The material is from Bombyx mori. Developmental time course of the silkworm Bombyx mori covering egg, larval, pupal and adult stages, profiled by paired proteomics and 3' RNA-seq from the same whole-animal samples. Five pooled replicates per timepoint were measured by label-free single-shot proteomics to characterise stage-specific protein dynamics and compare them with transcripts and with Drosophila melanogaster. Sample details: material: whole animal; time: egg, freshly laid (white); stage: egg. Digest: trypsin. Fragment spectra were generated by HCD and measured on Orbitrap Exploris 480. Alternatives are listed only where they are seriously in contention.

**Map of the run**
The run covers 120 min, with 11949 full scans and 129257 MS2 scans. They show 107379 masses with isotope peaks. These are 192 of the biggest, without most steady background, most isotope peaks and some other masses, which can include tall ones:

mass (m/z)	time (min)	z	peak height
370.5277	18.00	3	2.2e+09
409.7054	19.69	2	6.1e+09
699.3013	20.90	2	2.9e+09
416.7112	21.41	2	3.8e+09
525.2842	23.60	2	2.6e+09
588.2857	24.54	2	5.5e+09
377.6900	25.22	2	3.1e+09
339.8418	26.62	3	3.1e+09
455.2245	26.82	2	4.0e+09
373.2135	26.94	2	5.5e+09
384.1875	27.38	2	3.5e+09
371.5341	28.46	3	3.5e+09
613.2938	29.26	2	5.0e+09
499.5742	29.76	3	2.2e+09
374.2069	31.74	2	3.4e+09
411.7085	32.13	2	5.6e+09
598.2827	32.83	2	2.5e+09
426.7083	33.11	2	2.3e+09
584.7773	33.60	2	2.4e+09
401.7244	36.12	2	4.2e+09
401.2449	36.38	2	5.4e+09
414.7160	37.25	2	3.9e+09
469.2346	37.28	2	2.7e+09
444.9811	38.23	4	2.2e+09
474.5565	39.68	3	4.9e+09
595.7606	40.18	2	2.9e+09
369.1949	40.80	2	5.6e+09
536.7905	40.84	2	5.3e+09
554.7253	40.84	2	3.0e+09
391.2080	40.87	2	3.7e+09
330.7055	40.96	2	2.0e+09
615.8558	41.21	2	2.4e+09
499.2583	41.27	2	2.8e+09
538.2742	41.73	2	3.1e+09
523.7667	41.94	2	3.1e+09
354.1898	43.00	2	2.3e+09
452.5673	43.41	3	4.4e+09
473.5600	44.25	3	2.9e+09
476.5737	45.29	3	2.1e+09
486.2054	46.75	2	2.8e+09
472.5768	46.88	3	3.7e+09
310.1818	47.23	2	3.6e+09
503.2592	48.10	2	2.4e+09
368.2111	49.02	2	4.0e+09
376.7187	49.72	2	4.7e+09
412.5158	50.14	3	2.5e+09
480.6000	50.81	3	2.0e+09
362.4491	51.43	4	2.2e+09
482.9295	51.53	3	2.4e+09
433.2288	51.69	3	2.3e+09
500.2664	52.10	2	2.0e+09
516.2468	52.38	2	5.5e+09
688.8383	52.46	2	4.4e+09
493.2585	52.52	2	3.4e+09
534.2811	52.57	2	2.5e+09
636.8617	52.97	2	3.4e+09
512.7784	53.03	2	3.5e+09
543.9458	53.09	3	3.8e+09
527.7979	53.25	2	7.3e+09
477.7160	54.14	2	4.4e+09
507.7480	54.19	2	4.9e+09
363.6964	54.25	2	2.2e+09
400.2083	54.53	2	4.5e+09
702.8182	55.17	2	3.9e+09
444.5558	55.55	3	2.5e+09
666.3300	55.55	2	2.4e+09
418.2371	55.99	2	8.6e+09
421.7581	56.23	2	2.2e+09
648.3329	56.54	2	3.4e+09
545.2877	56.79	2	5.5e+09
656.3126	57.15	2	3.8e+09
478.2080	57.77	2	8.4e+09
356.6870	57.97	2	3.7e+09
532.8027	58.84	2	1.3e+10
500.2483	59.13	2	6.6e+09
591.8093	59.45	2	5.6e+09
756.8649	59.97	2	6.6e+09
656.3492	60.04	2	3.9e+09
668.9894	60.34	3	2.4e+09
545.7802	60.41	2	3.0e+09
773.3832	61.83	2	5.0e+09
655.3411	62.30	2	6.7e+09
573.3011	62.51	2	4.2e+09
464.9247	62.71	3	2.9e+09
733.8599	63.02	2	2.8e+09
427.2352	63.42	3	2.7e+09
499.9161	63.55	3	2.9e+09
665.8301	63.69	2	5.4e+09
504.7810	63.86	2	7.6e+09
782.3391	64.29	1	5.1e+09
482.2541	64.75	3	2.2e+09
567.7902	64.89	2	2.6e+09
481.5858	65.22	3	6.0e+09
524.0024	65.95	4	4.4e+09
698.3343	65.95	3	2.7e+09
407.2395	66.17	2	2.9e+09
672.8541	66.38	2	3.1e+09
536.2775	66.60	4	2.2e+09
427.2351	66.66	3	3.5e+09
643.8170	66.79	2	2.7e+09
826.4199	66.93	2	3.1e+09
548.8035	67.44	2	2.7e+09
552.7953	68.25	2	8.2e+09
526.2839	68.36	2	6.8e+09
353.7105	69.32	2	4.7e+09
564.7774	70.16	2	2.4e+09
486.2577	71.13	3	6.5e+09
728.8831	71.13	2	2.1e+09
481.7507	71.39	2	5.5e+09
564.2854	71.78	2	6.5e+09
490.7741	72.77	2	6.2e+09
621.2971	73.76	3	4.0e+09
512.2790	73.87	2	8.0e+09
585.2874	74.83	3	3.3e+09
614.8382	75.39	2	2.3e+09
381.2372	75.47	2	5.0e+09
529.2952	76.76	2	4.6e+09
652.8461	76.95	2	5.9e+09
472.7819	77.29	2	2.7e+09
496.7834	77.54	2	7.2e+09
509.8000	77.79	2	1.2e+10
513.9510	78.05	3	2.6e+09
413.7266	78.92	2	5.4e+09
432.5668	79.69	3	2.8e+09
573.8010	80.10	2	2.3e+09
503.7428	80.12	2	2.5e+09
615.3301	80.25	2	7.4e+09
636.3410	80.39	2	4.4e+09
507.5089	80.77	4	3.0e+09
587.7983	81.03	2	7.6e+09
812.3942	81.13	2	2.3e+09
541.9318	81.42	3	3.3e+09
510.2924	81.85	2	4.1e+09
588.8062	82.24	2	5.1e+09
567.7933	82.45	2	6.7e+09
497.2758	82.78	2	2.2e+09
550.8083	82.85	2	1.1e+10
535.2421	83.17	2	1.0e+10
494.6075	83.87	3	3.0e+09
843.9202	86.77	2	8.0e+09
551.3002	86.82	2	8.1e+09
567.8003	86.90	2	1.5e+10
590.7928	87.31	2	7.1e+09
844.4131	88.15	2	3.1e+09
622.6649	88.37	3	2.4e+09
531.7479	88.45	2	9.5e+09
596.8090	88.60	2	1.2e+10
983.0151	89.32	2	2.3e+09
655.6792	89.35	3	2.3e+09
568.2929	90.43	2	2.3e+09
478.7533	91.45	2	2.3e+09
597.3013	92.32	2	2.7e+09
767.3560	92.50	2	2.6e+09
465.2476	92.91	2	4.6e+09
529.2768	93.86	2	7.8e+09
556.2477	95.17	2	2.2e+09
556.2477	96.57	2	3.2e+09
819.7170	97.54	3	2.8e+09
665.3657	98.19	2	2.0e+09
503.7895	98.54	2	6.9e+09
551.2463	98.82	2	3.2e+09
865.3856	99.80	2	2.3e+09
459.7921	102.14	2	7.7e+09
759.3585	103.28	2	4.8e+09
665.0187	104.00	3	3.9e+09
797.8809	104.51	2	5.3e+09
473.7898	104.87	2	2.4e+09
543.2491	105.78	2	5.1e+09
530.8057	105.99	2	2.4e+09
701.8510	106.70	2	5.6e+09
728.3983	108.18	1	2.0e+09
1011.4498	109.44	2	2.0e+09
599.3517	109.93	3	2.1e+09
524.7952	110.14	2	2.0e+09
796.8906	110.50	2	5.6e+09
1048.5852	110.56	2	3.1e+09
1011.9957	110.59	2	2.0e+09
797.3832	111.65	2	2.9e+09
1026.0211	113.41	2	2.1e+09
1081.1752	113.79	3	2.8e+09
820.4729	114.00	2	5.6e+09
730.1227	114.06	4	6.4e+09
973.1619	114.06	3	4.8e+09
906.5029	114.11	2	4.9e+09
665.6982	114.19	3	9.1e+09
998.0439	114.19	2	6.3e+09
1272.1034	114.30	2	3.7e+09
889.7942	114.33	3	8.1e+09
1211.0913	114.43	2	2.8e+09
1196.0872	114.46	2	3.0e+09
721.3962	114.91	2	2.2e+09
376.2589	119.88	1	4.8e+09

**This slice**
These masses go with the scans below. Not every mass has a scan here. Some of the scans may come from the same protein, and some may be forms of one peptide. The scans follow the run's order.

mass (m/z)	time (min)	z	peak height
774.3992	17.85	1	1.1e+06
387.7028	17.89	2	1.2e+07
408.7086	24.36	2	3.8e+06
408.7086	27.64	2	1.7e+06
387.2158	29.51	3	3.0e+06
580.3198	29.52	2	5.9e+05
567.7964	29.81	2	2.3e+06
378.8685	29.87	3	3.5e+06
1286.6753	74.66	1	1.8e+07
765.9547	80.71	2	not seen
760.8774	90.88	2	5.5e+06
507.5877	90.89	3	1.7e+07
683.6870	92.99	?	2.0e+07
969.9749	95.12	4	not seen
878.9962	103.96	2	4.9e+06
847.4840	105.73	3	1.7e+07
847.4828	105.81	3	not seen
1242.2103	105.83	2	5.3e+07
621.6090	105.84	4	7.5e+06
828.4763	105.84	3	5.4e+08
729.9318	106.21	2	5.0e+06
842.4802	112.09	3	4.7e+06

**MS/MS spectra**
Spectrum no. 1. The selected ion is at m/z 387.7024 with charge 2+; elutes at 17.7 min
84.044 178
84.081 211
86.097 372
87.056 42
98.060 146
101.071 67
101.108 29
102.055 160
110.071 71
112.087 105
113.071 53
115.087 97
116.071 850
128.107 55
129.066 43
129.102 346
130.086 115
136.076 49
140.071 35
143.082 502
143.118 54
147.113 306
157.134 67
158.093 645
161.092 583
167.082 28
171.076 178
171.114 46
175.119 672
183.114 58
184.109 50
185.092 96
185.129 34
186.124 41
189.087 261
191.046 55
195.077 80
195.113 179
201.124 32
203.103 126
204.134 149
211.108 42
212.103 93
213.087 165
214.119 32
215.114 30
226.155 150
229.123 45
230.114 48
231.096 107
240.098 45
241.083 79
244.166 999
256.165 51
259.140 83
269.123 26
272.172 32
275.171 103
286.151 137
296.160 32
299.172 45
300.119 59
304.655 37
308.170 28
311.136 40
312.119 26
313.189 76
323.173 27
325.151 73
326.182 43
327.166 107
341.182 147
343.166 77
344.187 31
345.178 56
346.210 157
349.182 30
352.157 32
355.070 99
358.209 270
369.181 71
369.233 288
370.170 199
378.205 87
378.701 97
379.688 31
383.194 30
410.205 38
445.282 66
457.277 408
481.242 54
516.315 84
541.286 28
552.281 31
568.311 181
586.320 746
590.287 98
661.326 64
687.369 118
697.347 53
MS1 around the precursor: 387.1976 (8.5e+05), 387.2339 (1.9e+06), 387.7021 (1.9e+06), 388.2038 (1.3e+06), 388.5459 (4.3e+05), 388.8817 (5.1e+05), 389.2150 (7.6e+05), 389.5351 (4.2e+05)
Hits:
- STEVNPK: confident
Source protein: Elongation factor 1-alpha (P29520)
Fragment matches: 147.113 -> y(1); 244.166 -> y(2); 358.209 -> y(3); 457.277 -> y(4); 586.320 -> y(5); 687.369 -> y(6); 344.187 -> y(6)++; 189.087 -> b(2); 129.102 -> y(1)-H2O; 130.086 -> y(1)-NH3; 226.155 -> y(2)-H2O; 341.182 -> y(3)-NH3; 568.311 -> y(5)-H2O; 171.076 -> b(2)-H2O; 300.119 -> b(3)-H2O; 161.092 -> a(2); 378.701 -> parent-H2O++; 84.044 -> immonium E-H2O; 84.081 -> immonium K-NH3; 87.056 -> immonium N; 101.108 -> immonium K; 102.055 -> immonium E

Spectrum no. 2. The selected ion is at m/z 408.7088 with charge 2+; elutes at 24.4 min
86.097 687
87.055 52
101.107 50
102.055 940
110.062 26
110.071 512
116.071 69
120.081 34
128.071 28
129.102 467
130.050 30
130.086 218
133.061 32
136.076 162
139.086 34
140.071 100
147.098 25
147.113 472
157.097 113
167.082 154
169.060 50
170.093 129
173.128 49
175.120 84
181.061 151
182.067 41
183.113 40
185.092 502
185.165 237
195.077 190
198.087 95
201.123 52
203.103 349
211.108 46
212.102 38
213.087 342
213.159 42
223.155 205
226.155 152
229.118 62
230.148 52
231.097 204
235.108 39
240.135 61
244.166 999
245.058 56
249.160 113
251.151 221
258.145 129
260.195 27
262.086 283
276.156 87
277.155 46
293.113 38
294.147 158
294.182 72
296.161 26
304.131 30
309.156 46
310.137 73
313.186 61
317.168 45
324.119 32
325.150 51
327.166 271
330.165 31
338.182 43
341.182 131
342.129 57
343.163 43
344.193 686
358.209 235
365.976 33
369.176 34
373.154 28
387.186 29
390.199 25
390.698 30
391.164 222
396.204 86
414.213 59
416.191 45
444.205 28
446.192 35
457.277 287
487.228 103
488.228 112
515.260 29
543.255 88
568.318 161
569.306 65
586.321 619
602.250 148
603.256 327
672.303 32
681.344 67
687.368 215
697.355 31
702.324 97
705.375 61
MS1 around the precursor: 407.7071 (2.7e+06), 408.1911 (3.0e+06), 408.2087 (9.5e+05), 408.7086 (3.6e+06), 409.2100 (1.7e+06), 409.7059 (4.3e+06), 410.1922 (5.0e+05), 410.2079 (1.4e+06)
Compared with scan 1, this peptide measures about 42.01 Da heavier. The peaks in common include that scan's y(1), y(2), y(3), y(4), y(5) and y(6). Moved by the same mass: that scan's b(2) to 231.097.
Hits:
- [Acetyl]-STEVNPK: fairly confident
Source protein: Elongation factor 1-alpha (P29520)
Fragment matches: 147.113 -> y(1); 244.166 -> y(2); 358.209 -> y(3); 457.277 -> y(4); 586.321 -> y(5); 687.368 -> y(6); 130.050 -> b(1); 231.097 -> b(2); 129.102 -> y(1)-H2O; 130.086 -> y(1)-NH3; 226.155 -> y(2)-H2O; 341.182 -> y(3)-NH3; 213.087 -> b(2)-H2O; 342.129 -> b(3)-H2O; 102.055 -> a(1); 203.103 -> a(2); 201.123 -> internal EV-CO; 211.108 -> internal EV-H2O; 212.102 -> internal NP; 229.118 -> internal EV; 325.150 -> internal EVN-H2O; 330.165 -> internal TEV; 343.163 -> internal EVN; 87.055 -> immonium N; 101.107 -> immonium K

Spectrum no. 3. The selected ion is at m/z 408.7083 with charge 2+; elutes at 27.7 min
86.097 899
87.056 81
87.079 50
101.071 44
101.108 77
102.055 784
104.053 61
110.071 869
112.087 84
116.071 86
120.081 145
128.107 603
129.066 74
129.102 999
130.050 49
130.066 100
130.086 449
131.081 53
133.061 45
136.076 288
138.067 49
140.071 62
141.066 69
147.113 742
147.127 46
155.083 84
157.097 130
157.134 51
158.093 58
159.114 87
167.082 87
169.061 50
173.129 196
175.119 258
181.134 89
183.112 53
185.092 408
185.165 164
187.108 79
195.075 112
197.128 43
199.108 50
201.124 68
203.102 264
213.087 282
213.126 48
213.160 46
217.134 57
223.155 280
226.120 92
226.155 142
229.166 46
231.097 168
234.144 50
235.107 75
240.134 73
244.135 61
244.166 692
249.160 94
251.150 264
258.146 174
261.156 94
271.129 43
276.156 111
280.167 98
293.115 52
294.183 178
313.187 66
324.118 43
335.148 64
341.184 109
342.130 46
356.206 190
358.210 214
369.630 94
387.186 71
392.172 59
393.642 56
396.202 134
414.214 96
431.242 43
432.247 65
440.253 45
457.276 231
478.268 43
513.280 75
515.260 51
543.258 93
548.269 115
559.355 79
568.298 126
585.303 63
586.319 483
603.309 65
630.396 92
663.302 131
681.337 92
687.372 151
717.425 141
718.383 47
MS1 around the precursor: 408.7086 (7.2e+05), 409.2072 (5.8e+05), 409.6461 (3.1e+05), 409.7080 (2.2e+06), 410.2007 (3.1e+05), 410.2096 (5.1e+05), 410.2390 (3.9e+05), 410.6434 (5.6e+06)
Same precursor as scan 2, but 3 min later. Recurring here: that scan's b(1), b(2), y(1), y(2), y(3), y(4), y(5) and y(6).
Hits:
- [Acetyl]-STEVNPK: fairly confident
Source protein: Elongation factor 1-alpha (P29520)
Fragment matches: 147.113 -> y(1); 244.166 -> y(2); 358.210 -> y(3); 457.276 -> y(4); 586.319 -> y(5); 687.372 -> y(6); 130.050 -> b(1); 231.097 -> b(2); 129.102 -> y(1)-H2O; 130.086 -> y(1)-NH3; 226.155 -> y(2)-H2O; 341.184 -> y(3)-NH3; 440.253 -> y(4)-NH3; 213.087 -> b(2)-H2O; 342.130 -> b(3)-H2O; 102.055 -> a(1); 203.102 -> a(2); 87.056 -> immonium N; 101.108 -> immonium K

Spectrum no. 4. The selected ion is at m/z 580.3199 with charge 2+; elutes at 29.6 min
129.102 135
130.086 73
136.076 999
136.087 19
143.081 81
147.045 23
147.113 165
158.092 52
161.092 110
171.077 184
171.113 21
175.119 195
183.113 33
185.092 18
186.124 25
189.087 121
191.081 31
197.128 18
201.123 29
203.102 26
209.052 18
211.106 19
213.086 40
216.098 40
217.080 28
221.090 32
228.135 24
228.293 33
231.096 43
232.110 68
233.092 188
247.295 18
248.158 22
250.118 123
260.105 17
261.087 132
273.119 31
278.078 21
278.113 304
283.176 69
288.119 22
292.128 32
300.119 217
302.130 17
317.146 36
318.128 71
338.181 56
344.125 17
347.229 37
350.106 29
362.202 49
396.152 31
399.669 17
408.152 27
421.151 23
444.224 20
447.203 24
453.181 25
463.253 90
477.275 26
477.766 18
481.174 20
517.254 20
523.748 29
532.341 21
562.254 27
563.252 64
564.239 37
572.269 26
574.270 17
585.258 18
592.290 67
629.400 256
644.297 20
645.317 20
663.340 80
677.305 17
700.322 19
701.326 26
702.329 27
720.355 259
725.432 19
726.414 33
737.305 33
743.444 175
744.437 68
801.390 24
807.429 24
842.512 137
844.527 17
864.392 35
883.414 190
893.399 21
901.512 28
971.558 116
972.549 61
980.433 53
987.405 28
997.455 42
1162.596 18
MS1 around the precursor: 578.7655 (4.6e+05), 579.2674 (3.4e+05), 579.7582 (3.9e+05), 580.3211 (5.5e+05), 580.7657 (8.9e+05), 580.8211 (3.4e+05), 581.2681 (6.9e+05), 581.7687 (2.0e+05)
Against scan 1, this peptide measures about 385.23 Da heavier. The peaks in common include that scan's b(2) and y(1). Shifted by that mass: scan 1's y(2) to 629.400 (y(5) here), y(3) to 743.444 (y(6) here), y(4) to 842.512 (y(7) here), y(5) to 971.558 (y(8) here).
Hits:
- STEVNPK[Carbamidomethyl]SIK: fairly confident
Source protein: Elongation factor 1-alpha (P29520)
Fragment matches: 147.113 -> y(1); 347.229 -> y(3); 532.341 -> y(4); 629.400 -> y(5); 743.444 -> y(6); 842.512 -> y(7); 971.558 -> y(8); 189.087 -> b(2); 318.128 -> b(3); 129.102 -> y(1)-H2O; 130.086 -> y(1)-NH3; 725.432 -> y(6)-H2O; 726.414 -> y(6)-NH3; 477.275 -> y(8)-H2O++; 477.766 -> y(8)-NH3++; 171.077 -> b(2)-H2O; 300.119 -> b(3)-H2O; 883.414 -> b(8)-NH3; 161.092 -> a(2)

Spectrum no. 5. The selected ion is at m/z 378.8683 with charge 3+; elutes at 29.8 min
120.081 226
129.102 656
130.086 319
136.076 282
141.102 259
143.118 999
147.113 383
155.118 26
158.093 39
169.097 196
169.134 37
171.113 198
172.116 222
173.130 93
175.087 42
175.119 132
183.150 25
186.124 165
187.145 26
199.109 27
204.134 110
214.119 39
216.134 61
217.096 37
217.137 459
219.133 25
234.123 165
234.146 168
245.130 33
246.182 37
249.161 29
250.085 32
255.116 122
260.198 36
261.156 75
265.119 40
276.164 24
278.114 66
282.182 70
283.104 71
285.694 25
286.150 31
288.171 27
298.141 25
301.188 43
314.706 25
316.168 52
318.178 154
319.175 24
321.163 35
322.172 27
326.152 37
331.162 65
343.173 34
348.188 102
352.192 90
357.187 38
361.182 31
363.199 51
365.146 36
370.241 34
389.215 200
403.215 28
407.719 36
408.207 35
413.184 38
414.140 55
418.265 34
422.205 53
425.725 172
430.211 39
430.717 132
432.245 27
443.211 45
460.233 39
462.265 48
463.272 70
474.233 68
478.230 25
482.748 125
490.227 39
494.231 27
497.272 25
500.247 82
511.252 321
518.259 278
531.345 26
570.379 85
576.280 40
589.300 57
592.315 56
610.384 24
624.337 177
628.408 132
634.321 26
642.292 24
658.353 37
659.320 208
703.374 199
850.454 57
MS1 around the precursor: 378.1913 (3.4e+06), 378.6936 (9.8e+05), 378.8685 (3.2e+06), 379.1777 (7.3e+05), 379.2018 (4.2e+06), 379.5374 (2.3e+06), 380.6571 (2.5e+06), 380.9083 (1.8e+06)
Hits:
- AVNFK[Carbamidomethyl]EAGGGK: fairly confident
Source protein: Elongation factor 1-alpha (P29520)
Fragment matches: 147.113 -> y(1); 204.134 -> y(2); 261.156 -> y(3); 318.178 -> y(4); 389.215 -> y(5); 518.259 -> y(6); 703.374 -> y(7); 352.192 -> y(7)++; 425.725 -> y(8)++; 482.748 -> y(9)++; 171.113 -> b(2); 129.102 -> y(1)-H2O; 130.086 -> y(1)-NH3; 186.124 -> y(2)-H2O; 500.247 -> y(6)-H2O; 474.233 -> y(9)-NH3++; 143.118 -> a(2); 576.280 -> internal NFK[Carbamidomethyl]E; 120.081 -> immonium F

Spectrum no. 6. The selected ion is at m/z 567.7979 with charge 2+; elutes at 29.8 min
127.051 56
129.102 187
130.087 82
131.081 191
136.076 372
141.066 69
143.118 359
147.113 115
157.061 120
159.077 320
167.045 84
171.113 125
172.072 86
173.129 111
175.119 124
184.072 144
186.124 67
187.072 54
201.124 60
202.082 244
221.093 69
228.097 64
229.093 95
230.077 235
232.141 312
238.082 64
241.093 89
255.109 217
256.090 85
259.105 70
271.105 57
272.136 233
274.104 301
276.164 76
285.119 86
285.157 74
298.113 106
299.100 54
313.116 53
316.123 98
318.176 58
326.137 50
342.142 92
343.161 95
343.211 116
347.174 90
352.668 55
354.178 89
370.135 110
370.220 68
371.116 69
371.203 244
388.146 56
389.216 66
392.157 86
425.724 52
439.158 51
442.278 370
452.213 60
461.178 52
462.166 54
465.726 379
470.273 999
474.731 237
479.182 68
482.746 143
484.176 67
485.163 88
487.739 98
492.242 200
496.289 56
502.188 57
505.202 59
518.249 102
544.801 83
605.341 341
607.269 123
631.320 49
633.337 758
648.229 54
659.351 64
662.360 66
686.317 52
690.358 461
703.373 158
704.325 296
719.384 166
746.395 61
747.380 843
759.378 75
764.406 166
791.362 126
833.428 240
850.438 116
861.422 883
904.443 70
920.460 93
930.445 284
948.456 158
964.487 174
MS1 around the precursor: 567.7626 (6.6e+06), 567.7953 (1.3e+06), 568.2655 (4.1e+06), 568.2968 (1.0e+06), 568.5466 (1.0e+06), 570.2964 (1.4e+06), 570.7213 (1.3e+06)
Hits:
- AVNFK[Carbamidomethyl]EAGGGK: tentative
Source protein: Elongation factor 1-alpha (P29520), if the peptide is right
Fragment matches: 147.113 -> y(1); 318.176 -> y(4); 389.216 -> y(5); 703.373 -> y(7); 850.438 -> y(8); 425.724 -> y(8)++; 964.487 -> y(9); 482.746 -> y(9)++; 171.113 -> b(2); 285.157 -> b(3); 129.102 -> y(1)-H2O; 130.087 -> y(1)-NH3; 186.124 -> y(2)-H2O; 833.428 -> y(8)-NH3; 143.118 -> a(2)

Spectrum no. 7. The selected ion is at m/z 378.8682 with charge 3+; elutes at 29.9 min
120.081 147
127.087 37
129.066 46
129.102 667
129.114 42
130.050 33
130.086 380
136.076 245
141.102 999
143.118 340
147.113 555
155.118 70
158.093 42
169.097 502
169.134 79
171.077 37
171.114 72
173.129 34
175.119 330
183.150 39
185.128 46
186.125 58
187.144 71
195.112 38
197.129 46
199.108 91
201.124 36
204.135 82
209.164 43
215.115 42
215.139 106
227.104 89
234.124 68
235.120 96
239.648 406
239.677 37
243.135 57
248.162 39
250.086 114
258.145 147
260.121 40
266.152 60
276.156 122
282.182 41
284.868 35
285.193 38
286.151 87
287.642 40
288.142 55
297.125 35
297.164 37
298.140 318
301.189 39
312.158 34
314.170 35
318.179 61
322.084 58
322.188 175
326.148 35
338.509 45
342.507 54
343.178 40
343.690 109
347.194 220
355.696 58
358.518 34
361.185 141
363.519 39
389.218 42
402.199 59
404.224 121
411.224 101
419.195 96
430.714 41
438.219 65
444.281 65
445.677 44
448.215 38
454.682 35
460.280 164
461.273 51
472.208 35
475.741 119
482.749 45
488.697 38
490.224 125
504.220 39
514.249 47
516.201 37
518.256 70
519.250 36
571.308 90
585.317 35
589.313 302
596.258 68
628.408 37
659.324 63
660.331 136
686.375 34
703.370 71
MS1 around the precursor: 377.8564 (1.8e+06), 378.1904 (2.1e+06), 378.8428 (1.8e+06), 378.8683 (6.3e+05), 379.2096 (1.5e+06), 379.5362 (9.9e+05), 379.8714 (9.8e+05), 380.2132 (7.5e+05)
The same precursor as scan 5 and at about the same time. The peaks in common include scan 5's b(2), y(1), y(2), y(4), y(5), y(6), y(7) and y(9)++.
Hits:
- AVNFK[Carbamidomethyl]EAGGGK: leaning
Source protein: Elongation factor 1-alpha (P29520), if the peptide is right
Fragment matches: 147.113 -> y(1); 204.135 -> y(2); 318.179 -> y(4); 389.218 -> y(5); 195.112 -> y(5)++; 518.256 -> y(6); 703.370 -> y(7); 482.749 -> y(9)++; 171.114 -> b(2); 129.102 -> y(1)-H2O; 130.086 -> y(1)-NH3; 186.125 -> y(2)-H2O; 143.118 -> a(2); 120.081 -> immonium F

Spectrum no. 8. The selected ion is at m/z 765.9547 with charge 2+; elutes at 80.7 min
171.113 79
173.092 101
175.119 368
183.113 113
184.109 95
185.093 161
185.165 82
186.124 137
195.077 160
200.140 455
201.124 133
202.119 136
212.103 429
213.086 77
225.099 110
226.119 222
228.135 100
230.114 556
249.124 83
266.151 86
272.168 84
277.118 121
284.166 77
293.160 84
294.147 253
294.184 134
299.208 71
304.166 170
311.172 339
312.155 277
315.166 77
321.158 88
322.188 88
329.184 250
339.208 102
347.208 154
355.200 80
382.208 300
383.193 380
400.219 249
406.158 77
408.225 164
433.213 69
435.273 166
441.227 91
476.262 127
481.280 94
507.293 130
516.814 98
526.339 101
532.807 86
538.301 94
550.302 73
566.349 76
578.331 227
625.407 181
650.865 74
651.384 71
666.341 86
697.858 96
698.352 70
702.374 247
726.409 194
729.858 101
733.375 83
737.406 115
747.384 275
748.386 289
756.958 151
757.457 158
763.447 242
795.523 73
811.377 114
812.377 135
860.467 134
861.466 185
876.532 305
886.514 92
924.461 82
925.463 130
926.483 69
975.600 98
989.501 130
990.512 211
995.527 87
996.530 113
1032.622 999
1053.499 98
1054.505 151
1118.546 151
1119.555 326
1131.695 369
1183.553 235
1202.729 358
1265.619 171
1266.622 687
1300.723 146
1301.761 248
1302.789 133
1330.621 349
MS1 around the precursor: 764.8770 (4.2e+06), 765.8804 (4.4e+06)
Hits:
- QTVAVGVIK[Carbamidomethyl]AVNFK: fairly confident
Source protein: Elongation factor 1-alpha (P29520)
Fragment matches: 294.184 -> y(2); 408.225 -> y(3); 507.293 -> y(4); 578.331 -> y(5); 763.447 -> y(6); 876.532 -> y(7); 975.600 -> y(8); 1032.622 -> y(9); 516.814 -> y(9)++; 1131.695 -> y(10); 566.349 -> y(10)++; 1202.729 -> y(11); 230.114 -> b(2); 329.184 -> b(3); 400.219 -> b(4); 212.103 -> b(2)-H2O; 213.086 -> b(2)-NH3; 311.172 -> b(3)-H2O; 312.155 -> b(3)-NH3; 382.208 -> b(4)-H2O; 383.193 -> b(4)-NH3; 481.280 -> b(5)-H2O; 538.301 -> b(6)-H2O; 202.119 -> a(2); 228.135 -> internal AVG

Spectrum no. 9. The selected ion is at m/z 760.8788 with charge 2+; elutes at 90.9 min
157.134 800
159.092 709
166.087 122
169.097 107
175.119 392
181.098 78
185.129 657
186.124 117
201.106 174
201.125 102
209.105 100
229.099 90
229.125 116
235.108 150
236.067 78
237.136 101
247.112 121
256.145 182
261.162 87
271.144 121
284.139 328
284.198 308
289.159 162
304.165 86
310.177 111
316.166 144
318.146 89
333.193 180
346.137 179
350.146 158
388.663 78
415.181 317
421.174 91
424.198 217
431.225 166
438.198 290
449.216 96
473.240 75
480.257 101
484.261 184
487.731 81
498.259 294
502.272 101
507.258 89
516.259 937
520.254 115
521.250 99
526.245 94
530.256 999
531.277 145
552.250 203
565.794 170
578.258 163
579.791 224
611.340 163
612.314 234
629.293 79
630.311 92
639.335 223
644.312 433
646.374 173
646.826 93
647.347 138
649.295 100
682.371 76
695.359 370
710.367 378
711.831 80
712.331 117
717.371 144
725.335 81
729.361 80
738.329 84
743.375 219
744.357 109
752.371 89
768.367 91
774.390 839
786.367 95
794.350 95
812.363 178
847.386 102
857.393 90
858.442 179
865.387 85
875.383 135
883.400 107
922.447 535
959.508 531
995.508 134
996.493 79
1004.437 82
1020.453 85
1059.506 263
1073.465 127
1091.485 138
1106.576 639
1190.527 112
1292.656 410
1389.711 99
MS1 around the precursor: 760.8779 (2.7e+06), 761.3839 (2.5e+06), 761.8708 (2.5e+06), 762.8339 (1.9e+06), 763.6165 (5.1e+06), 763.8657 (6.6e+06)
Hits:
- MPWFK[Carbamidomethyl]GWQVER: fairly confident
Source protein: Elongation factor 1-alpha (P29520)
Fragment matches: 175.119 -> y(1); 304.165 -> y(2); 717.371 -> y(5); 774.390 -> y(6); 959.508 -> y(7); 480.257 -> y(7)++; 1106.576 -> y(8); 1292.656 -> y(9); 646.826 -> y(9)++; 1389.711 -> y(10); 695.359 -> y(10)++; 229.099 -> b(2); 415.181 -> b(3); 729.361 -> b(5)-H2O; 201.106 -> a(2); 752.371 -> parent-NH3++; 159.092 -> immonium W

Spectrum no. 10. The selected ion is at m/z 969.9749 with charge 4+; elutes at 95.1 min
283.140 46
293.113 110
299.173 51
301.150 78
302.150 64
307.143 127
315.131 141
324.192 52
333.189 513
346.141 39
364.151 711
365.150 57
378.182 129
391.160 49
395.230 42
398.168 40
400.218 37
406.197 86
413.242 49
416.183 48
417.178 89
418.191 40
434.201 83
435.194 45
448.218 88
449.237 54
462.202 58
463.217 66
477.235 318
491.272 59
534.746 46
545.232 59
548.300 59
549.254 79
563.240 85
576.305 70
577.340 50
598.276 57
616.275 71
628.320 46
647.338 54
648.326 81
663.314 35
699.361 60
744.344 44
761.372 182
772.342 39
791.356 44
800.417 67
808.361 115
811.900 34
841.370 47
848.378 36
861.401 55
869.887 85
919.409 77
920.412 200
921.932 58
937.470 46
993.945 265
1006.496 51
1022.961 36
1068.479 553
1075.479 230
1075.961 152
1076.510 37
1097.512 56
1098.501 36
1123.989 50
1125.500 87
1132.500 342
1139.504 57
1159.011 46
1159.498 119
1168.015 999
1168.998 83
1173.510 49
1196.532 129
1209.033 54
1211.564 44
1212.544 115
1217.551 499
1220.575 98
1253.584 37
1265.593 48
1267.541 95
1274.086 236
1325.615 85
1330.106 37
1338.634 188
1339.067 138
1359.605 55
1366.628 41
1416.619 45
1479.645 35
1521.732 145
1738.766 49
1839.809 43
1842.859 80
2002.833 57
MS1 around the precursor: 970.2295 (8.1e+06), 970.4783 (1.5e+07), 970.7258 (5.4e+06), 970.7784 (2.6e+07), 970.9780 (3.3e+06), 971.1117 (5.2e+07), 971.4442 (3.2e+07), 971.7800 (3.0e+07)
Hits:
- GAADFTAQVIVLNHPGQISN[Deamidated]GYTPVLDC[Carbamidomethyl]HTAHIAC[Carbamidomethyl]K: fairly confident
Source protein: Elongation factor 1-alpha (P29520)
Fragment matches: 307.143 -> y(2); 378.182 -> y(3); 491.272 -> y(4); 628.320 -> y(5); 699.361 -> y(6); 800.417 -> y(7); 937.470 -> y(8); 1097.512 -> y(9); 549.254 -> y(9)++; 1212.544 -> y(10); 1325.615 -> y(11); 663.314 -> y(11)++; 1521.732 -> y(13); 761.372 -> y(13)++; 811.900 -> y(14)++; 1842.859 -> y(16); 921.932 -> y(16)++; 1022.961 -> y(18)++; 1220.575 -> y(22)++; 315.131 -> b(4); 462.202 -> b(5); 563.240 -> b(6); 861.401 -> b(9); 1211.564 -> y(22)-H2O++; 545.232 -> b(6)-H2O; 616.275 -> b(7)-H2O; 744.344 -> b(8)-H2O; 434.201 -> a(5)

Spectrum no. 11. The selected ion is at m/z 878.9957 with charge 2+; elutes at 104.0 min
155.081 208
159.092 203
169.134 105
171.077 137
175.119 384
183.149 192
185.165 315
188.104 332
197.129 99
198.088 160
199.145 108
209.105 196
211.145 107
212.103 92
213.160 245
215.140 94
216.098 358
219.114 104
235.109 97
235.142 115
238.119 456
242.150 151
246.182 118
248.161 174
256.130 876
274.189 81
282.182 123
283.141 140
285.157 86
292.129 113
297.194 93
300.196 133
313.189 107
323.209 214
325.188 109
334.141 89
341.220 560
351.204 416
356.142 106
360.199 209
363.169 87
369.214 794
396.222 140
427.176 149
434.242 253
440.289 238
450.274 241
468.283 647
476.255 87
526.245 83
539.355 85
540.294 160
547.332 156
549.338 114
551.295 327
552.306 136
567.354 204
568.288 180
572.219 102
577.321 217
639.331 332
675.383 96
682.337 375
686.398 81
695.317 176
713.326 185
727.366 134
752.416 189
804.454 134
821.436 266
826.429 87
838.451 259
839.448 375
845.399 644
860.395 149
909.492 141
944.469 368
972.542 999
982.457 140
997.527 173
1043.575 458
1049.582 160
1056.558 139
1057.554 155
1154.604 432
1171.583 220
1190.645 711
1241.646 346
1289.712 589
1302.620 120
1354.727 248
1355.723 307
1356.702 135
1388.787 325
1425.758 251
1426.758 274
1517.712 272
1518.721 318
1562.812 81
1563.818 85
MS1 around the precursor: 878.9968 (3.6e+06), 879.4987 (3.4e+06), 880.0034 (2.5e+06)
Hits:
- PGTIVVFAPANITTEVK: confident
Source protein: Elongation factor 1-alpha (P29520)
Fragment matches: 246.182 -> y(2); 577.321 -> y(5); 804.454 -> y(7); 972.542 -> y(9); 1043.575 -> y(10); 1190.645 -> y(11); 1289.712 -> y(12); 1388.787 -> y(13); 155.081 -> b(2); 256.130 -> b(3); 369.214 -> b(4); 468.283 -> b(5); 567.354 -> b(6); 238.119 -> b(3)-H2O; 351.204 -> b(4)-H2O; 450.274 -> b(5)-H2O; 549.338 -> b(6)-H2O; 1049.582 -> b(11)-H2O; 341.220 -> a(4); 440.289 -> a(5); 539.355 -> a(6); 283.141 -> internal PAN; 396.222 -> internal PANI

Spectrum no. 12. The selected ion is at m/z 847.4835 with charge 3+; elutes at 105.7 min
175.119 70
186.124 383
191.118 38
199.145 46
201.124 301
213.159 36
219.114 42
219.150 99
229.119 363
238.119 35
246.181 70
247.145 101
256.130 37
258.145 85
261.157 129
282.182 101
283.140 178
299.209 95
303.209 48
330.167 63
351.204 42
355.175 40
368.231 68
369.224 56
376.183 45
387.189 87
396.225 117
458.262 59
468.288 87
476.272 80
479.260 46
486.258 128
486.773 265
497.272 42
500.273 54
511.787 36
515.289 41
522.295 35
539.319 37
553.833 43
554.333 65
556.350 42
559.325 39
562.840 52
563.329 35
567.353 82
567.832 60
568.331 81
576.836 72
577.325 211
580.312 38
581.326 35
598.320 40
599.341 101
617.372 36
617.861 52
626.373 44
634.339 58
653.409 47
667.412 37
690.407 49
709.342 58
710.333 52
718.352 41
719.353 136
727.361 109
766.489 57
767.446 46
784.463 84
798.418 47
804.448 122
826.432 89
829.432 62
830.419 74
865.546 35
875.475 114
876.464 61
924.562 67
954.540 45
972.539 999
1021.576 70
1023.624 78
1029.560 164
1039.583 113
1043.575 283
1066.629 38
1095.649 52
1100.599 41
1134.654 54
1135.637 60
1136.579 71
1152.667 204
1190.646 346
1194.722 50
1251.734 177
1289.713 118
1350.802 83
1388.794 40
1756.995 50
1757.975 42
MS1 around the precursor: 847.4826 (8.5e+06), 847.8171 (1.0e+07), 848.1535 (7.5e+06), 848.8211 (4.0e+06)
Compared with scan 11, the neutral mass is about 783.45 Da heavier. The peaks in common include that scan's y(2), y(5), y(7), y(9), y(10), y(11), y(12) and y(13). Shifted by that mass: scan 11's b(3) to 1039.583 (b(10) here), b(4) to 1152.667 (b(11) here), b(5) to 1251.734 (b(12) here), b(6) to 1350.802 (b(13) here).
Hits:
- VETGVLK[Carbamidomethyl]PGTIVVFAPANITTEVK: fairly confident
Source protein: Elongation factor 1-alpha (P29520)
Fragment matches: 246.181 -> y(2); 476.272 -> y(4); 577.325 -> y(5); 690.407 -> y(6); 804.448 -> y(7); 972.539 -> y(9); 486.773 -> y(9)++; 1043.575 -> y(10); 522.295 -> y(10)++; 1190.646 -> y(11); 1289.713 -> y(12); 1388.794 -> y(13); 1756.995 -> y(17); 229.119 -> b(2); 330.167 -> b(3); 387.189 -> b(4); 486.258 -> b(5); 599.341 -> b(6); 784.463 -> b(7); 1039.583 -> b(10); 1152.667 -> b(11); 576.836 -> b(11)++; 1251.734 -> b(12); 626.373 -> b(12)++; 1350.802 -> b(13); 458.262 -> y(4)-H2O; 581.326 -> b(6)-H2O; 1021.576 -> b(10)-H2O; 1134.654 -> b(11)-H2O; 1135.637 -> b(11)-NH3; 567.832 -> b(11)-H2O++; 617.372 -> b(12)-H2O++; 617.861 -> b(12)-NH3++; 201.124 -> a(2); 191.118 -> internal FA-CO; 199.145 -> internal VV; 213.159 -> internal VL; 219.114 -> internal FA; 219.150 -> internal VF-CO; 238.119 -> internal PGT-H2O; 247.145 -> internal VF; 256.130 -> internal PGT; 258.145 -> internal TGV; 283.140 -> internal PAN; 299.209 -> internal LK[Carbamidomethyl]; 396.225 -> internal PANI; 497.272 -> internal PANIT; 567.353 -> internal PGTIVV; 598.320 -> internal PANITT; 568.331 -> b(11)-H2O++ iso1

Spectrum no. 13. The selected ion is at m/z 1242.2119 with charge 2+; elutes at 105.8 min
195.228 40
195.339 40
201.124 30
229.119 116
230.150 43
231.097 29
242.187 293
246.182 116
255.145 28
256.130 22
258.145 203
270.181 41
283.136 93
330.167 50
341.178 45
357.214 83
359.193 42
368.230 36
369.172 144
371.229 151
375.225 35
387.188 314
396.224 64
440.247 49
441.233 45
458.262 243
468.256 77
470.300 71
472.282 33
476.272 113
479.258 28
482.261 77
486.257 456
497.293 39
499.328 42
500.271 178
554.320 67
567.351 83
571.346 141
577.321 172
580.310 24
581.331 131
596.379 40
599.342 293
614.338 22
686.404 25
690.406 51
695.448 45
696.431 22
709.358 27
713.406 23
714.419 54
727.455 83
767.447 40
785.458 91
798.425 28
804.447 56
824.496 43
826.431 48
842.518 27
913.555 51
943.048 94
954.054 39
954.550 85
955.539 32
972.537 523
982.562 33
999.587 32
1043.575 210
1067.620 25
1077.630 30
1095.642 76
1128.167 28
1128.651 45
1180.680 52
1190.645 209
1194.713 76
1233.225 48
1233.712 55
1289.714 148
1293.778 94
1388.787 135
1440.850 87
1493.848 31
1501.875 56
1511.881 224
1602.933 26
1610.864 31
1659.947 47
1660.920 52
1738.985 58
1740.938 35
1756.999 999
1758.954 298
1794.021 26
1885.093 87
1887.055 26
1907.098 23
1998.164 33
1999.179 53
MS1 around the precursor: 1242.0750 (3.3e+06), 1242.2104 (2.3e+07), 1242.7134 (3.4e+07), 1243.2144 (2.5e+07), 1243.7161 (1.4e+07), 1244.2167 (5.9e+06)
Relative to scan 12, the neutral mass is about 57.02 Da lighter. The peaks in common include scan 12's y(6), y(7), y(9), y(10), y(11), y(12), y(13) and y(17). Moved by the same mass: scan 12's b(10) to 982.562, b(11) to 1095.642, b(12) to 1194.713, b(13) to 1293.778.
Hits:
- VETGVLKPGTIVVFAPANITTEVK: confident
Source protein: Elongation factor 1-alpha (P29520)
Fragment matches: 246.182 -> y(2); 375.225 -> y(3); 476.272 -> y(4); 577.321 -> y(5); 690.406 -> y(6); 804.447 -> y(7); 972.537 -> y(9); 1043.575 -> y(10); 1190.645 -> y(11); 1289.714 -> y(12); 1388.787 -> y(13); 1501.875 -> y(14); 1659.947 -> y(16); 1756.999 -> y(17); 1885.093 -> y(18); 943.048 -> y(18)++; 1998.164 -> y(19); 999.587 -> y(19)++; 1077.630 -> y(21)++; 1128.167 -> y(22)++; 229.119 -> b(2); 330.167 -> b(3); 387.188 -> b(4); 486.257 -> b(5); 599.342 -> b(6); 824.496 -> b(8); 982.562 -> b(10); 1095.642 -> b(11); 1194.713 -> b(12); 1293.778 -> b(13); 1440.850 -> b(14); 1511.881 -> b(15); 1794.021 -> b(18); 1907.098 -> b(19); 954.054 -> b(19)++; 357.214 -> y(3)-H2O; 458.262 -> y(4)-H2O; 1738.985 -> y(17)-H2O; 581.331 -> b(6)-H2O; 201.124 -> a(2); 359.193 -> a(4); 571.346 -> a(6); 1233.712 -> parent-NH3++; 231.097 -> internal ET; 242.187 -> internal LK; 256.130 -> internal PGT; 258.145 -> internal TGV; 270.181 -> internal GVL; 371.229 -> internal TGVL; 396.224 -> internal PANI; 567.351 -> internal PGTIVV; 954.550 -> b(19)++ iso1; 1999.179 -> y(19) iso1

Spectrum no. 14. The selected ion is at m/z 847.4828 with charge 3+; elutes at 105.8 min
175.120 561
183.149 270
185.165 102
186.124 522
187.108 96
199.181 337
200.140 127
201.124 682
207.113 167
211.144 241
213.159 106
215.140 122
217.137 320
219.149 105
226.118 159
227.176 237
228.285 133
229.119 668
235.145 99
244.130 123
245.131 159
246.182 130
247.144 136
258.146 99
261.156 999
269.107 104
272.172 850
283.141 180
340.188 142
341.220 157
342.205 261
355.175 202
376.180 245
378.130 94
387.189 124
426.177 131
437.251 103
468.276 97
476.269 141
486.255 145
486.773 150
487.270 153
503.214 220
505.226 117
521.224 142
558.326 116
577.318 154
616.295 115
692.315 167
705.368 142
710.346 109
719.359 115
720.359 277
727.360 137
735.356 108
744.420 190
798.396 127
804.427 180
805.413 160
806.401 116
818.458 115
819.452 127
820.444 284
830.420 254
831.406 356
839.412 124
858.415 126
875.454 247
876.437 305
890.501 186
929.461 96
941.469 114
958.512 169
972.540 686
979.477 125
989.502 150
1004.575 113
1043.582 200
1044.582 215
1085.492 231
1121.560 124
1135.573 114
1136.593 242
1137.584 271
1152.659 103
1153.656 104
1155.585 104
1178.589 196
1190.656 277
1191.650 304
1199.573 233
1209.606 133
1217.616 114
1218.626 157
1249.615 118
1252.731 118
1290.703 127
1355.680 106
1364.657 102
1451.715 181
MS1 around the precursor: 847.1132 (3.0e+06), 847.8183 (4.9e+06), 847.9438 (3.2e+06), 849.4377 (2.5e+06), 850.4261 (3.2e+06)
Hits: unidentified

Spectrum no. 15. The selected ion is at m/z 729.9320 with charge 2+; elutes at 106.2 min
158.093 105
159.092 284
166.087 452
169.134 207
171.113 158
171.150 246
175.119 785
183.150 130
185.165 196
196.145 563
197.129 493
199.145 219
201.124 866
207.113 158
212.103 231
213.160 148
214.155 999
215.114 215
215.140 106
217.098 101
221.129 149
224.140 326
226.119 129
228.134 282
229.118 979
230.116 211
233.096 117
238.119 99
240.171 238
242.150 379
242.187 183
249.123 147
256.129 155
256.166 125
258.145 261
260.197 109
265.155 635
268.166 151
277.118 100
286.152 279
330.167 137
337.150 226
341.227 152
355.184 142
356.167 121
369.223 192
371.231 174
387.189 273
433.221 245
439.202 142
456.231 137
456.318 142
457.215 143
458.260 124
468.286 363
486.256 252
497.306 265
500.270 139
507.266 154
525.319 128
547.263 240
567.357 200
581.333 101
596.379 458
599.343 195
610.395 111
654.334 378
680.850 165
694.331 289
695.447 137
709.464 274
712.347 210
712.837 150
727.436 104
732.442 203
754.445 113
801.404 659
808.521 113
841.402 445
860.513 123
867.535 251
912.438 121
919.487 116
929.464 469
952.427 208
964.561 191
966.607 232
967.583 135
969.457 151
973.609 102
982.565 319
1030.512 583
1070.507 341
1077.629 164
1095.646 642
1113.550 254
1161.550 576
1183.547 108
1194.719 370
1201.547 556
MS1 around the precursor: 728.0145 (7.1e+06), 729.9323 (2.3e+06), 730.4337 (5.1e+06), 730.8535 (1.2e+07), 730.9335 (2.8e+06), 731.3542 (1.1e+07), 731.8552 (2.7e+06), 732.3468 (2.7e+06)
Against scan 13, the neutral mass is about 1024.56 Da lighter. The peaks in common include that scan's b(2), b(3), b(4), b(5), b(6), b(10), b(11) and b(12). Shifted by that mass: that scan's y(11) to 166.087 (y(1) here), y(12) to 265.155 (y(2) here), y(19) to 973.609 (y(9) here).
Hits:
- VETGVLKPGTIVVF: confident
Source protein: Elongation factor 1-alpha (P29520)
Fragment matches: 166.087 -> y(1); 265.155 -> y(2); 973.609 -> y(9); 229.118 -> b(2); 330.167 -> b(3); 387.189 -> b(4); 486.256 -> b(5); 599.343 -> b(6); 727.436 -> b(7); 982.565 -> b(10); 1095.646 -> b(11); 1194.719 -> b(12); 581.333 -> b(6)-H2O; 1077.629 -> b(11)-H2O; 201.124 -> a(2); 458.260 -> a(5); 238.119 -> internal PGT-H2O; 256.129 -> internal PGT; 258.145 -> internal TGV; 371.231 -> internal TGVL

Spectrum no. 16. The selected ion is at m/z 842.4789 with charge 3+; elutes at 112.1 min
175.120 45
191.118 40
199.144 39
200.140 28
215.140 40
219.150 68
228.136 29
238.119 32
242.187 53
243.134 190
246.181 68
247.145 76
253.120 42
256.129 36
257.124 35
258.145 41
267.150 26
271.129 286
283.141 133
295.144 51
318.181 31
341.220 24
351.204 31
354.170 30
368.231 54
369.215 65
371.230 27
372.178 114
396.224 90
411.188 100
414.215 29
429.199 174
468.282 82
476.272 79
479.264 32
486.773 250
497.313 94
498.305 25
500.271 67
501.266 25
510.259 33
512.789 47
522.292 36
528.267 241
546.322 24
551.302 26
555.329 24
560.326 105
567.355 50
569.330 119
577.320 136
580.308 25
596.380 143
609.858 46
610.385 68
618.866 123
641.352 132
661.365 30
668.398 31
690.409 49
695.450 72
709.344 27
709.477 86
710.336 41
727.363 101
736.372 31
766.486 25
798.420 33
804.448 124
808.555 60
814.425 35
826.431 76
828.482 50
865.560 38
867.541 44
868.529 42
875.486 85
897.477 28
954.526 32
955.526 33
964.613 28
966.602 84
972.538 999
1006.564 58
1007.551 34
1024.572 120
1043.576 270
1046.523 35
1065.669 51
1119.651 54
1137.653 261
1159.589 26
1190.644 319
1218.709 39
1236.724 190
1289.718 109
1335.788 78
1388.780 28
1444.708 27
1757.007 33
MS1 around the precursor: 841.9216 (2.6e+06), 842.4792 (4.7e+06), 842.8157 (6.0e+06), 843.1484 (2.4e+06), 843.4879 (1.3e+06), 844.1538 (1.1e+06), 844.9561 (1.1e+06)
Compared with scan 12, the neutral mass is about 15.01 Da lighter. The peaks in common include scan 12's y(7), y(9), y(9)++, y(10), y(10)++, y(11), y(12) and y(13). Shifted by that mass, divided by the ion's charge: that scan's b(4) to 372.178 (b(3) here), b(10) to 1024.572, b(11) to 1137.653, b(11)++ to 569.330, b(12) to 1236.724.
Hits:
- [Acetyl]-VETGVLKPGTIVVFAPANITTEVK: fairly confident
Source protein: Elongation factor 1-alpha (P29520)
Fragment matches: 246.181 -> y(2); 476.272 -> y(4); 577.320 -> y(5); 690.409 -> y(6); 804.448 -> y(7); 875.486 -> y(8); 972.538 -> y(9); 486.773 -> y(9)++; 1043.576 -> y(10); 522.292 -> y(10)++; 1190.644 -> y(11); 1289.718 -> y(12); 1388.780 -> y(13); 271.129 -> b(2); 372.178 -> b(3); 429.199 -> b(4); 528.267 -> b(5); 641.352 -> b(6); 1024.572 -> b(10); 512.789 -> b(10)++; 1137.653 -> b(11); 569.330 -> b(11)++; 1236.724 -> b(12); 618.866 -> b(12)++; 1335.788 -> b(13); 668.398 -> b(13)++; 954.526 -> y(9)-H2O; 253.120 -> b(2)-H2O; 354.170 -> b(3)-H2O; 411.188 -> b(4)-H2O; 510.259 -> b(5)-H2O; 1006.564 -> b(10)-H2O; 1007.551 -> b(10)-NH3; 1119.651 -> b(11)-H2O; 560.326 -> b(11)-H2O++; 1218.709 -> b(12)-H2O; 609.858 -> b(12)-H2O++; 243.134 -> a(2); 500.271 -> a(5); 199.144 -> internal VV; 200.140 -> internal NI-CO; 215.140 -> internal TI; 219.150 -> internal VF-CO; 228.136 -> internal NI; 238.119 -> internal PGT-H2O; 242.187 -> internal LK; 247.145 -> internal VF; 256.129 -> internal PGT; 258.145 -> internal TGV; 283.141 -> internal PAN; 318.181 -> internal VFA; 369.215 -> internal PGTI; 371.230 -> internal TGVL; 396.224 -> internal PANI; 468.282 -> internal PGTIV; 567.355 -> internal PGTIVV; 955.526 -> y(9)-H2O iso1

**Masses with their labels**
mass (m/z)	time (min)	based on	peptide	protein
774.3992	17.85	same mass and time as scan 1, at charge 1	STEVNPK	Elongation factor 1-alpha (P29520)
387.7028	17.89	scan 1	STEVNPK	Elongation factor 1-alpha (P29520)
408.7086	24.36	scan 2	[Acetyl]-STEVNPK	Elongation factor 1-alpha (P29520)
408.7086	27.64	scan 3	[Acetyl]-STEVNPK	Elongation factor 1-alpha (P29520)
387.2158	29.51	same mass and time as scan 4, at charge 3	STEVNPK[Carbamidomethyl]SIK	Elongation factor 1-alpha (P29520)
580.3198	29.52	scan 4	STEVNPK[Carbamidomethyl]SIK	Elongation factor 1-alpha (P29520)
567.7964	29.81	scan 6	AVNFK[Carbamidomethyl]EAGGGK (only a guess)	Elongation factor 1-alpha (P29520), if the peptide is right
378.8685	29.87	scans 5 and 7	AVNFK[Carbamidomethyl]EAGGGK	Elongation factor 1-alpha (P29520)
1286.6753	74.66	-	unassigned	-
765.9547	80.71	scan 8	QTVAVGVIK[Carbamidomethyl]AVNFK	Elongation factor 1-alpha (P29520)
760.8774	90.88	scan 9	MPWFK[Carbamidomethyl]GWQVER	Elongation factor 1-alpha (P29520)
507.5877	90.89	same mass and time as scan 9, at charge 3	MPWFK[Carbamidomethyl]GWQVER	Elongation factor 1-alpha (P29520)
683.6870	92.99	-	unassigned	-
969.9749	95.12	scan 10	GAADFTAQVIVLNHPGQISN[Deamidated]GYTPVLDC[Carbamidomethyl]HTAHIAC[Carbamidomethyl]K	Elongation factor 1-alpha (P29520)
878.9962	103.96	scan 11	PGTIVVFAPANITTEVK	Elongation factor 1-alpha (P29520)
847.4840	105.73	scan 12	VETGVLK[Carbamidomethyl]PGTIVVFAPANITTEVK	Elongation factor 1-alpha (P29520)
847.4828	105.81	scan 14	unassigned	-
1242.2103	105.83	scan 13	VETGVLKPGTIVVFAPANITTEVK	Elongation factor 1-alpha (P29520)
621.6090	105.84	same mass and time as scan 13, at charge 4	VETGVLKPGTIVVFAPANITTEVK	Elongation factor 1-alpha (P29520)
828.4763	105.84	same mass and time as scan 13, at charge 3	VETGVLKPGTIVVFAPANITTEVK	Elongation factor 1-alpha (P29520)
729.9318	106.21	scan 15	VETGVLKPGTIVVF	Elongation factor 1-alpha (P29520)
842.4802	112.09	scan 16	[Acetyl]-VETGVLKPGTIVVFAPANITTEVK	Elongation factor 1-alpha (P29520)

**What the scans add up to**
- Scans 1, 2, 3, 4, 5, 8, 9, 10, 11, 12, 13, 15 and 16: 9 peptides of Elongation factor 1-alpha (P29520). These scans cover residues 208-218, 267-290, 336-371, 386-395 and 431-450 of its 463 residues. Scans 6 and 7 may belong here too.